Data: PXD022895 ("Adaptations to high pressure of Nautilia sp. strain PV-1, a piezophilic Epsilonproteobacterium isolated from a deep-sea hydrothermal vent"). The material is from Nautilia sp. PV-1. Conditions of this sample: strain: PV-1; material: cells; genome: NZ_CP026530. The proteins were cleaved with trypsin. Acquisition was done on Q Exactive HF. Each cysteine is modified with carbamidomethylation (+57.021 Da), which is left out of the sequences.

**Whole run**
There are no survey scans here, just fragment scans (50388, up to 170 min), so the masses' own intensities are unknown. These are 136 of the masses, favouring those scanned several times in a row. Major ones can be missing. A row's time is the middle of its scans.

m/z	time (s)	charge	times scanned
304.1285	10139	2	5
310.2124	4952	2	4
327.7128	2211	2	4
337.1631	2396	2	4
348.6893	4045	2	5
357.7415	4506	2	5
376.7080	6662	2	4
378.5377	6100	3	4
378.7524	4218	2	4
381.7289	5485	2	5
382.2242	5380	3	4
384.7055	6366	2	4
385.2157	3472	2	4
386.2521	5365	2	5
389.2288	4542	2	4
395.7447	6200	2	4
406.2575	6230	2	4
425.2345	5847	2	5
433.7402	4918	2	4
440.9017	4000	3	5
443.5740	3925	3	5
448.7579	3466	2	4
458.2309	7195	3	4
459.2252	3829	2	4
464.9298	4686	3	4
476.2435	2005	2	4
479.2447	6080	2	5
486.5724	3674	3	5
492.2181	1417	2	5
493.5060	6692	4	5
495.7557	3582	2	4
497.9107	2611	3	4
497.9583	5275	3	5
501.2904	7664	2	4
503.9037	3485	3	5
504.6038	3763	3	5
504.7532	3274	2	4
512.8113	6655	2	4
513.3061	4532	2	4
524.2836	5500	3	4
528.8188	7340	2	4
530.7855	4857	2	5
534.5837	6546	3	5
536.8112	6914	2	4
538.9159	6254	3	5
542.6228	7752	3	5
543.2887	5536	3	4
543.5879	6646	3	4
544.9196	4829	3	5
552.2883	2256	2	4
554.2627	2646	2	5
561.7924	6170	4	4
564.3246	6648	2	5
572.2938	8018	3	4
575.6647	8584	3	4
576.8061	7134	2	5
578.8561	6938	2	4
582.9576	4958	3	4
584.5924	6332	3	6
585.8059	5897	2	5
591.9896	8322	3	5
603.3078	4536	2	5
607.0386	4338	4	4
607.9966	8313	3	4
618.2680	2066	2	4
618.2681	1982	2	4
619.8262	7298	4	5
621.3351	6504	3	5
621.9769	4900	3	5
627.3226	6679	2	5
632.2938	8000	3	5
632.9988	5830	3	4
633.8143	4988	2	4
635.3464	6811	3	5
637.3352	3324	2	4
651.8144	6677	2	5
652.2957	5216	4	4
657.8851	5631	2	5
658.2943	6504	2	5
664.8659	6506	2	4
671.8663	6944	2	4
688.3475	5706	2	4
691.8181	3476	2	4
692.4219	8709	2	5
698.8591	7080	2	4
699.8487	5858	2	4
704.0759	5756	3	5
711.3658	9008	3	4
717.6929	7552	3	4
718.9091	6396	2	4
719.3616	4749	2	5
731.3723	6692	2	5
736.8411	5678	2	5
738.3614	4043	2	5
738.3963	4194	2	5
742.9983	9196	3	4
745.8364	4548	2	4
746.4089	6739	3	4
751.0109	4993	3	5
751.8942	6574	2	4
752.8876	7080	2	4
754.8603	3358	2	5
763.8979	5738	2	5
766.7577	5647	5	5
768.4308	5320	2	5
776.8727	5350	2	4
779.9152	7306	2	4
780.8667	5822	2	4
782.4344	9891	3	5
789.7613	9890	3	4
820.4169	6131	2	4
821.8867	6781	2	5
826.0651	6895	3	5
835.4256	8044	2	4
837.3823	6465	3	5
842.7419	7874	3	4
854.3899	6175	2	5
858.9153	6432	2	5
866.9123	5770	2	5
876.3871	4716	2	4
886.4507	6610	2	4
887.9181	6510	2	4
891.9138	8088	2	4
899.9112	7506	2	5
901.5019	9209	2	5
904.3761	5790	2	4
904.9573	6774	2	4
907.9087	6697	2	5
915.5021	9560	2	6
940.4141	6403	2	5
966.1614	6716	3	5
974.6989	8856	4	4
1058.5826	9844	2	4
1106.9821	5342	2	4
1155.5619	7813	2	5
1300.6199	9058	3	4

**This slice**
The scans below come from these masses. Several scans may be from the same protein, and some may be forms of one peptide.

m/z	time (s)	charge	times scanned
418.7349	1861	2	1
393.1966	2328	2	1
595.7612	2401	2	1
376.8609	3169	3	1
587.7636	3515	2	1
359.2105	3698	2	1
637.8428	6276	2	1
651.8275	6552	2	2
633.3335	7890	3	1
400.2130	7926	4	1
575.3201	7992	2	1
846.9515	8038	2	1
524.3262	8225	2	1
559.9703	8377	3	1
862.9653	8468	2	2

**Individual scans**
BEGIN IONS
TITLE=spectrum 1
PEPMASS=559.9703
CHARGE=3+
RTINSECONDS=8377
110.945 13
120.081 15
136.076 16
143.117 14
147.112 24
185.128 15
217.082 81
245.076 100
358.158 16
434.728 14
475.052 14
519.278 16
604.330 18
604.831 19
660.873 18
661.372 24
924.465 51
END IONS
Possible peptides:
#1 DEILAVLGHELGHFK (prob. 90%)
Source protein: Ste24 endopeptidase (NAMH_0723, B9L919, Nautilia profundicola)
Explained peaks: 120.08 = Imm-F; 147.11 = y1; 185.13 = int(LA); 217.08 = a2; 245.08 = b2; 358.16 = b3; 519.28 = y9++; 604.33 = y11++; 604.83 = y11++ 13C; 660.87 = y12++; 661.37 = y12++ 13C; 924.47 = y8

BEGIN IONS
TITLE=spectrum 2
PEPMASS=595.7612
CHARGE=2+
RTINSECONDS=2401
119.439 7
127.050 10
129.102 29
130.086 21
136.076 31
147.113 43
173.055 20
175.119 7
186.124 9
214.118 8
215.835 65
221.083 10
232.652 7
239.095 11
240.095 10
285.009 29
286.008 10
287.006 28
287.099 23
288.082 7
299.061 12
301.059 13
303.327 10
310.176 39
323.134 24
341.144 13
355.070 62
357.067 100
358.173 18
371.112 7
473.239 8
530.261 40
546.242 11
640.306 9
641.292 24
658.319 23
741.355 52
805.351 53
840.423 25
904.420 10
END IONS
Possible peptides:
#1 GDNVM(+15.99)QGYYK (prob. 99%)
Source protein: Long-chain-fatty-acid--CoA ligase (NAMH_1365, B9L5X0, Nautilia profundicola)
Explained peaks: 129.10 = y1-H2O; 130.09 = y1-NH3; 136.08 = Imm-Y; 147.11 = y1; 173.06 = b2; 287.10 = b3; 310.18 = y2; 473.24 = y3; 530.26 = y4; 641.29 = y5-NH3; 658.32 = y5; 741.36 = y6-CH4SO; 805.35 = y6; 840.42 = y7-CH4SO; 904.42 = y7

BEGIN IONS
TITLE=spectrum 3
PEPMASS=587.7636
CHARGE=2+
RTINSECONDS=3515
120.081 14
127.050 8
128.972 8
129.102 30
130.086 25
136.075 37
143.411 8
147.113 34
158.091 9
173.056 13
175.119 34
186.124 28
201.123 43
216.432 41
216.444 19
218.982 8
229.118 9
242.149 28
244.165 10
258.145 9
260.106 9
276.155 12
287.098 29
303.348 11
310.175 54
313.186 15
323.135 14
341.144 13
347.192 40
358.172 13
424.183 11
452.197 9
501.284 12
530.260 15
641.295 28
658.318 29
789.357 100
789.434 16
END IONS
Compared with scan 2, this peptide measures about 16.00 Da lighter. Shared peaks include that scan's b2, b3, y1, y2, y4 and y5. Moved by the same mass: scan 2's y6 to 789.36.
Possible peptides:
#1 GDNVMQGYYK (prob. 99%)
Source protein: Long-chain-fatty-acid--CoA ligase (NAMH_1365, B9L5X0, Nautilia profundicola)
Explained peaks: 129.10 = y1-H2O; 130.09 = y1-NH3; 136.08 = Imm-Y; 147.11 = y1; 173.06 = b2; 260.11 = int(MQ); 287.10 = b3; 310.18 = y2; 530.26 = y4; 641.30 = y5-NH3; 658.32 = y5; 789.36 = y6

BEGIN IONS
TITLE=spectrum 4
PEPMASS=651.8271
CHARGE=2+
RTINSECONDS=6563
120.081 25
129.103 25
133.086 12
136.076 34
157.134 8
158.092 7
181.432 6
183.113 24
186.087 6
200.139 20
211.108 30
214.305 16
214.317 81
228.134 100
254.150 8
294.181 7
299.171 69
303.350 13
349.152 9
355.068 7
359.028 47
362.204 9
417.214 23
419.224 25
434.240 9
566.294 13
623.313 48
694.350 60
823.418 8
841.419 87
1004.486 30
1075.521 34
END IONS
Possible peptides:
#1 LNAYFAGFGNTK (prob. 99%)
Source protein: Ste24 endopeptidase (NAMH_0723, B9L919, Nautilia profundicola)
Explained peaks: 120.08 = Imm-F; 129.10 = y1-H2O; 136.08 = Imm-Y; 158.09 = int(NA-CO); 186.09 = int(NA); 200.14 = a2; 211.11 = b2-NH3; 228.13 = b2; 299.17 = b3; 349.15 = int(NAY); 362.20 = y3; 419.22 = y4; 566.29 = y5; 623.31 = y6; 694.35 = y7; 841.42 = y8; 1004.49 = y9; 1075.52 = y10

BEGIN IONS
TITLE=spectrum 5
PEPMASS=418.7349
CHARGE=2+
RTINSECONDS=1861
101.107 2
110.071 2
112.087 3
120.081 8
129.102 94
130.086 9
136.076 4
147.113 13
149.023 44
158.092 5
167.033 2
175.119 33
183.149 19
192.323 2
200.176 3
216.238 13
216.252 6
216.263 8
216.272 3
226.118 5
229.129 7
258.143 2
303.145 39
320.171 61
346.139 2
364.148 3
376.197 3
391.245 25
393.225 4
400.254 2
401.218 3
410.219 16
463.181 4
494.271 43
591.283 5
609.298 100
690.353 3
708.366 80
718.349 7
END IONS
Possible peptides:
#1 KVDTFAR (prob. 99%)
Source protein: Long-chain-fatty-acid--CoA ligase (NAMH_1365, B9L5X0, Nautilia profundicola)
Explained peaks: 101.11 = a1; 112.09 = Imm-R-NH3; 120.08 = Imm-F; 158.09 = y1-NH3; 175.12 = y1; 200.18 = a2; 229.13 = y2-NH3; 346.14 = int(DTF-H2O); 364.15 = int(DTF); 376.20 = y3-NH3; 393.23 = y3; 410.22 = parent-NH3++; 494.27 = y4; 591.28 = y5-H2O; 609.30 = y5; 690.35 = y6-H2O; 708.37 = y6

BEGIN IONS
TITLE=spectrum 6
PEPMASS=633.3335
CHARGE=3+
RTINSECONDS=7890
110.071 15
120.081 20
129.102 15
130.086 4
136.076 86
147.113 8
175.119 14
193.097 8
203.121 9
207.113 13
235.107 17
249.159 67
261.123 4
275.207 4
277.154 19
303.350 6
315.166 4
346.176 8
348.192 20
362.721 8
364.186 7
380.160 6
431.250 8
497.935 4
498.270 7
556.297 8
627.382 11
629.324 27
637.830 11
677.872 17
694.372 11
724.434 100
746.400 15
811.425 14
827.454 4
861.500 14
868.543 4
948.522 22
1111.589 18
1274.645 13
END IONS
Possible peptides:
#1 LYSFIYYSHPPILER (prob. 99%)
Source protein: Ste24 endopeptidase (NAMH_0723, B9L919, Nautilia profundicola)
Explained peaks: 110.07 = Imm-H; 120.08 = Imm-F; 136.08 = Imm-Y; 175.12 = y1; 207.11 = int(SF-CO); 235.11 = int(SF); 249.16 = a2; 277.15 = b2; 346.18 = b3-H2O; 348.19 = int(SFI); 362.72 = y6++; 364.19 = b3; 431.25 = y7++; 556.30 = y9++; 627.38 = y5; 637.83 = y10++; 694.37 = y11++; 724.43 = y6; 811.43 = y13++; 861.50 = y7; 948.52 = y8; 1111.59 = y9; 1274.65 = y10

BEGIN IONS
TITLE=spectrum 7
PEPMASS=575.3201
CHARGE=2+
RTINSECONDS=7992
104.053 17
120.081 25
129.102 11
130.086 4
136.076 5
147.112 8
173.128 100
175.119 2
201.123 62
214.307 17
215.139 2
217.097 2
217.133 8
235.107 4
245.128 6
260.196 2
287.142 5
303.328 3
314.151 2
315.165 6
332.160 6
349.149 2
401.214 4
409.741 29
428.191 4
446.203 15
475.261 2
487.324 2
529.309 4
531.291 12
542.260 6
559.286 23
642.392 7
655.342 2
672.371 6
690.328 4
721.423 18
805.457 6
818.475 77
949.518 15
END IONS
Possible peptides:
#1 SIMPFSNIIK (prob. 99%)
Source protein: Long-chain-fatty-acid--CoA ligase (NAMH_1365, B9L5X0, Nautilia profundicola)
Explained peaks: 104.05 = Imm-M; 120.08 = Imm-F; 129.10 = y1-H2O; 130.09 = y1-NH3; 147.11 = y1; 173.13 = a2; 201.12 = b2; 217.10 = int(FS-H2O); 217.13 = int(PF-CO); 235.11 = int(FS); 245.13 = int(PF); 260.20 = y2; 314.15 = b3-H2O; 315.17 = int(SNI); 332.16 = b3; 349.15 = int(FSN); 409.74 = y7++; 446.20 = int(PFSN); 475.26 = y8++; 487.32 = y4; 559.29 = int(PFSNI); 672.37 = int(PFSNII); 721.42 = y6; 818.48 = y7; 949.52 = y8

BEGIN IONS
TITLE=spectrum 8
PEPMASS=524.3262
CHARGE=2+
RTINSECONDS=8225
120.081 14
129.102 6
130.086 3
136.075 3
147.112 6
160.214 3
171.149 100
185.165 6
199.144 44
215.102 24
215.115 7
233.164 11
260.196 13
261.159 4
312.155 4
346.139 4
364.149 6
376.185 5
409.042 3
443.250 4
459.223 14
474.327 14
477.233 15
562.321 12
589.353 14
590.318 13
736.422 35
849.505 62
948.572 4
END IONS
Possible peptides:
#1 VVLFDTLLK (prob. 99%)
Source protein: Ste24 endopeptidase (NAMH_0723, B9L919, Nautilia profundicola)
Explained peaks: 120.08 = Imm-F; 129.10 = y1-H2O; 130.09 = y1-NH3; 147.11 = y1; 171.15 = a2; 199.14 = b2; 233.16 = int(LF-CO); 260.20 = y2; 261.16 = int(LF); 346.14 = int(FDT-H2O); 364.15 = int(FDT); 376.19 = int(LFD); 443.25 = int(DTLL); 474.33 = y4; 477.23 = int(LFDT); 589.35 = y5; 736.42 = y6; 849.51 = y7; 948.57 = y8

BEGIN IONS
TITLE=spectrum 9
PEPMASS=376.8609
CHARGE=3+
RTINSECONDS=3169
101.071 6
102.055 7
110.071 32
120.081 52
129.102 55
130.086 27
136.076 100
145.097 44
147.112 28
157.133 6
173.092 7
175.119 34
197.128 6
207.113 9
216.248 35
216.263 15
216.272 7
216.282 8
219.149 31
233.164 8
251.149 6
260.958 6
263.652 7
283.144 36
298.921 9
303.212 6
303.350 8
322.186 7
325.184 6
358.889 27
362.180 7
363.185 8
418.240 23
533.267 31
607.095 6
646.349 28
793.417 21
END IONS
Possible peptides:
#1 TAYFIDDRK (prob. 99%)
Source protein: Long-chain-fatty-acid--CoA ligase (NAMH_1365, B9L5X0, Nautilia profundicola)
Explained peaks: 120.08 = Imm-F; 129.10 = y1-H2O; 130.09 = y1-NH3; 136.08 = Imm-Y; 145.10 = a2; 147.11 = y1; 173.09 = b2; 303.21 = y2; 418.24 = y3; 533.27 = y4; 646.35 = y5; 793.42 = y6

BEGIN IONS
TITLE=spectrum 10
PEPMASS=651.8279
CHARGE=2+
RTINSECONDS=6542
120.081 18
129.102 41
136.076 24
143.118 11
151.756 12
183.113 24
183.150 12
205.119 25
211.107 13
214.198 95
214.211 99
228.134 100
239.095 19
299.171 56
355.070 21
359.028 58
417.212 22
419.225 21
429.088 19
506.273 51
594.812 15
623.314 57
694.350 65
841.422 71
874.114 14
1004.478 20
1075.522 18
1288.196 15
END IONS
Same precursor as scan 4 and at about the same time. Shared peaks include scan 4's b2, b3, y4, y6, y7, y8, y9 and y10.
Possible peptides:
#1 LNAYFAGFGNTK (prob. 99%)
Source protein: Ste24 endopeptidase (NAMH_0723, B9L919, Nautilia profundicola)
Explained peaks: 120.08 = Imm-F; 129.10 = y1-H2O; 136.08 = Imm-Y; 211.11 = b2-NH3; 228.13 = b2; 299.17 = b3; 419.23 = y4; 623.31 = y6; 694.35 = y7; 841.42 = y8; 1004.48 = y9; 1075.52 = y10

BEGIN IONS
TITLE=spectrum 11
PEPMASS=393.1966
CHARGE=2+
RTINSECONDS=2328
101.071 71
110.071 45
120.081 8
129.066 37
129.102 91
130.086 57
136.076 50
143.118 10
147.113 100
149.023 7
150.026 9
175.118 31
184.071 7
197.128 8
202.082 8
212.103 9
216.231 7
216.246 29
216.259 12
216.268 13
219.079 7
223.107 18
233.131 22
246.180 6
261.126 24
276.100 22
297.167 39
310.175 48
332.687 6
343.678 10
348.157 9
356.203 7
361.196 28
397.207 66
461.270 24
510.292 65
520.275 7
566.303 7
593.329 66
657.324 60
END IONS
Possible peptides:
#1 GAM(+15.99)LSYK (prob. 99%)
Source protein: Long-chain-fatty-acid--CoA ligase (NAMH_1365, B9L5X0, Nautilia profundicola)
Explained peaks: 101.07 = a2; 129.07 = b2; 129.10 = y1-H2O; 130.09 = y1-NH3; 136.08 = Imm-Y; 147.11 = y1; 212.10 = b3-CH4SO; 219.08 = int(AM(+15.99)); 233.13 = int(M(+15.99)L-CO); 261.13 = int(M(+15.99)L); 276.10 = b3; 310.18 = y2; 348.16 = int(M(+15.99)LS); 361.20 = parent-CH4SO++; 397.21 = y3; 510.29 = y4; 593.33 = y5-CH4SO; 657.32 = y5

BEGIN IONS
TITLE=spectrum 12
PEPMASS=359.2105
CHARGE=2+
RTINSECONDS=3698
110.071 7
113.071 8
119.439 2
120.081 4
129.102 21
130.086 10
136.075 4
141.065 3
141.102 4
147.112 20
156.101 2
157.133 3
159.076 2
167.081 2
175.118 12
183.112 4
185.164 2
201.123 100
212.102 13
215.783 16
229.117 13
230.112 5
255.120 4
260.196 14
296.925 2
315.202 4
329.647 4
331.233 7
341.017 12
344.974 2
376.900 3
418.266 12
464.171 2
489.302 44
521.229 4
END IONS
Possible peptides:
#1 DLASALK (prob. 75%)
#2 DLASAIK (prob. 25%)
Source protein: Ste24 endopeptidase (NAMH_0723, B9L919, Nautilia profundicola)
Explained peaks, taking the likeliest candidate: 129.10 = y1-H2O; 130.09 = y1-NH3; 141.07 = int(AS-H2O); 147.11 = y1; 159.08 = int(AS); 201.12 = a2; 212.10 = int(ASA-H2O); 229.12 = b2; 230.11 = int(ASA); 260.20 = y2; 331.23 = y3; 418.27 = y4; 489.30 = y5

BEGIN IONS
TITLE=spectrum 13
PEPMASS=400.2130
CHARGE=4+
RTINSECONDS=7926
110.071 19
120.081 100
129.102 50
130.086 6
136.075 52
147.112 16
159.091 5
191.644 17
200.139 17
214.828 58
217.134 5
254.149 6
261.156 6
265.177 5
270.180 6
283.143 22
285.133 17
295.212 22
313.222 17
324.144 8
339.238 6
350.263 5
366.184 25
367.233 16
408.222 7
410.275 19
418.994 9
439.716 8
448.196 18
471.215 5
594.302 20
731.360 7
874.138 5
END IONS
Possible peptides:
#1 AKLPFYFHWFNK (prob. 99%)
Source protein: Long-chain-fatty-acid--CoA ligase (NAMH_1365, B9L5X0, Nautilia profundicola)
Explained peaks: 110.07 = Imm-H; 120.08 = Imm-F; 129.10 = y1-H2O; 130.09 = y1-NH3; 136.08 = Imm-Y; 147.11 = y1; 159.09 = Imm-W; 200.14 = b2; 261.16 = y2; 285.13 = int(FH); 295.21 = b3-H2O; 313.22 = b3; 324.14 = int(HW); 339.24 = int(KLP); 366.18 = y5++; 408.22 = y3; 410.28 = b4; 439.72 = y6++; 448.20 = int(YFH); 471.22 = int(FHW); 594.30 = y4; 731.36 = y5

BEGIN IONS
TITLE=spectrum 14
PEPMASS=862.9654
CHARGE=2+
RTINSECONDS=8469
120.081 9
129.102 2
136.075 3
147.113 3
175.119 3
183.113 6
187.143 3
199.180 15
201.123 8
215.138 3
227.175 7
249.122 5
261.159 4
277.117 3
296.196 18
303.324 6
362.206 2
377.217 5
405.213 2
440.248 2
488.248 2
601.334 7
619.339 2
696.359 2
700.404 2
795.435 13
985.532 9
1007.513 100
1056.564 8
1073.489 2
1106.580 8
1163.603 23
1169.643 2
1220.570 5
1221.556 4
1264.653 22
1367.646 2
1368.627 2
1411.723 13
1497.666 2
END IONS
Possible peptides:
#1 VTIFTGVPDVYSALSR (prob. 99%)
Source protein: Long-chain-fatty-acid--CoA ligase (NAMH_1365, B9L5X0, Nautilia profundicola)
Explained peaks: 120.08 = Imm-F; 136.08 = Imm-Y; 175.12 = y1; 183.11 = b2-H2O; 187.14 = int(TI-CO); 201.12 = b2; 215.14 = int(TI); 249.12 = int(FT); 261.16 = int(IF); 296.20 = b3-H2O; 362.21 = int(TIF); 405.21 = int(FTGV); 601.33 = b6-H2O; 619.34 = b6; 696.36 = y6; 700.40 = b7-H2O; 795.44 = y7; 1007.51 = y9; 1106.58 = y10; 1163.60 = y11; 1264.65 = y12; 1411.72 = y13

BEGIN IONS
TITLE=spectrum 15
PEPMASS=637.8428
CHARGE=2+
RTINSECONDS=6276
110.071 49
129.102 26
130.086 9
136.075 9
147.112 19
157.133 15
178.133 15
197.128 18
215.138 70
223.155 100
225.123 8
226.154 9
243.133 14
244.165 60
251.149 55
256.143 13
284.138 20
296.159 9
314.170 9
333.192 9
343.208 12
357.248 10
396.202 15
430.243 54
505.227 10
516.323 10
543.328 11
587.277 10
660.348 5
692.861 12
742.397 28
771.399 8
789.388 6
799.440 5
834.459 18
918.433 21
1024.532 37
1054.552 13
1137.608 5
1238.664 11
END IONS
Possible peptides:
#1 HIYFVEELPK (prob. 99%)
Source protein: Long-chain-fatty-acid--CoA ligase (NAMH_1365, B9L5X0, Nautilia profundicola)
Explained peaks: 110.07 = Imm-H; 129.10 = y1-H2O; 130.09 = y1-NH3; 136.08 = Imm-Y; 147.11 = y1; 215.14 = int(EL-CO); 223.16 = a2; 225.12 = int(EL-H2O); 226.15 = y2-H2O; 243.13 = int(EL); 244.17 = y2; 251.15 = b2; 357.25 = y3; 396.20 = b3-H2O; 505.23 = int(FVEE); 660.35 = b5; 789.39 = b6; 918.43 = b7; 1024.53 = y8; 1137.61 = y9

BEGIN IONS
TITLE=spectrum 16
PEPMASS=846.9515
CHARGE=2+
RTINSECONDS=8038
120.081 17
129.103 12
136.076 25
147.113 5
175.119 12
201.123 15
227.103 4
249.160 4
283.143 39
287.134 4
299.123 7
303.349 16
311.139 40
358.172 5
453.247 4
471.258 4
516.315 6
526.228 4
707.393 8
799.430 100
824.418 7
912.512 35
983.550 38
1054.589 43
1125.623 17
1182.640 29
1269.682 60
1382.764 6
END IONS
Possible peptides:
#1 FYISGAAALPGEVLER (prob. 99%)
Source protein: Long-chain-fatty-acid--CoA ligase (NAMH_1365, B9L5X0, Nautilia profundicola)
Explained peaks: 120.08 = Imm-F; 136.08 = Imm-Y; 175.12 = y1; 201.12 = int(IS); 283.14 = a2; 287.13 = y2-NH3; 311.14 = b2; 516.32 = y4; 799.43 = y7; 912.51 = y8; 983.55 = y9; 1054.59 = y10; 1125.62 = y11; 1182.64 = y12; 1269.68 = y13; 1382.76 = y14

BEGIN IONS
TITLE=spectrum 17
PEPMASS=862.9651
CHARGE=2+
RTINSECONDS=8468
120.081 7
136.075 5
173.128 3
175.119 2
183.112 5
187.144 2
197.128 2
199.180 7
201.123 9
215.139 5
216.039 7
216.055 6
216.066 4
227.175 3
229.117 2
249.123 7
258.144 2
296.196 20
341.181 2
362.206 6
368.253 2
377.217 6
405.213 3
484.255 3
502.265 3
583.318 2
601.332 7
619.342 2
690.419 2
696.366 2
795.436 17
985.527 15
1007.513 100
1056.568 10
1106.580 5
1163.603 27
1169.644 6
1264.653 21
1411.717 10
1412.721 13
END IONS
Same precursor as scan 14 and at about the same time. Recurring here: scan 14's y1, y6, y7, y9, y10, y11, y12 and y13.
Possible peptides:
#1 VTIFTGVPDVYSALSR (prob. 99%)
Source protein: Long-chain-fatty-acid--CoA ligase (NAMH_1365, B9L5X0, Nautilia profundicola)
Explained peaks: 120.08 = Imm-F; 136.08 = Imm-Y; 173.13 = a2; 175.12 = y1; 183.11 = b2-H2O; 187.14 = int(TI-CO); 197.13 = int(VP); 201.12 = b2; 215.14 = int(TI); 249.12 = int(FT); 258.14 = int(TGV); 296.20 = b3-H2O; 362.21 = int(TIF); 405.21 = int(FTGV); 601.33 = b6-H2O; 619.34 = b6; 696.37 = y6; 795.44 = y7; 1007.51 = y9; 1106.58 = y10; 1163.60 = y11; 1264.65 = y12; 1411.72 = y13; 1412.72 = y13 13C

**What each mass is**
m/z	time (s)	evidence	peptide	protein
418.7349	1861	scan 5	KVDTFAR	Long-chain-fatty-acid--CoA ligase (B9L5X0)
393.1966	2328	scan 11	GAM(+15.99)LSYK	Long-chain-fatty-acid--CoA ligase (B9L5X0)
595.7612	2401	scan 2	GDNVM(+15.99)QGYYK	Long-chain-fatty-acid--CoA ligase (B9L5X0)
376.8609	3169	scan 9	TAYFIDDRK	Long-chain-fatty-acid--CoA ligase (B9L5X0)
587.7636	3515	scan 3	GDNVMQGYYK	Long-chain-fatty-acid--CoA ligase (B9L5X0)
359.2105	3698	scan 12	DLASALK (I or L uncertain)	Ste24 endopeptidase (B9L919)
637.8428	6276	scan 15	HIYFVEELPK	Long-chain-fatty-acid--CoA ligase (B9L5X0)
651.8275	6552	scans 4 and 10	LNAYFAGFGNTK	Ste24 endopeptidase (B9L919)
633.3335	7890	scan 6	LYSFIYYSHPPILER	Ste24 endopeptidase (B9L919)
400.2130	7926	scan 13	AKLPFYFHWFNK	Long-chain-fatty-acid--CoA ligase (B9L5X0)
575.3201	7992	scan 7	SIMPFSNIIK	Long-chain-fatty-acid--CoA ligase (B9L5X0)
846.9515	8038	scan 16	FYISGAAALPGEVLER	Long-chain-fatty-acid--CoA ligase (B9L5X0)
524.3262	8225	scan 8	VVLFDTLLK	Ste24 endopeptidase (B9L919)
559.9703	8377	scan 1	DEILAVLGHELGHFK	Ste24 endopeptidase (B9L919)
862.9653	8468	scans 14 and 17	VTIFTGVPDVYSALSR	Long-chain-fatty-acid--CoA ligase (B9L5X0)

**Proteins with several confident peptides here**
- Scans 1, 4, 6, 8, 10 and 12: 5 peptides of Ste24 endopeptidase (NAMH_0723, B9L919, Nautilia profundicola). These scans cover residues 230-241, 243-251, 256-270, 354-360 and 375-389 of its 397 residues.
- Scans 2, 3, 5, 7, 9, 11, 13, 14, 15, 16 and 17: 9 peptides of Long-chain-fatty-acid--CoA ligase (NAMH_1365, B9L5X0, Nautilia profundicola). These scans cover residues 24-32, 41-47, 182-188, 240-249, 256-283, 286-301, 368-377 and 487-496 of its 518 residues.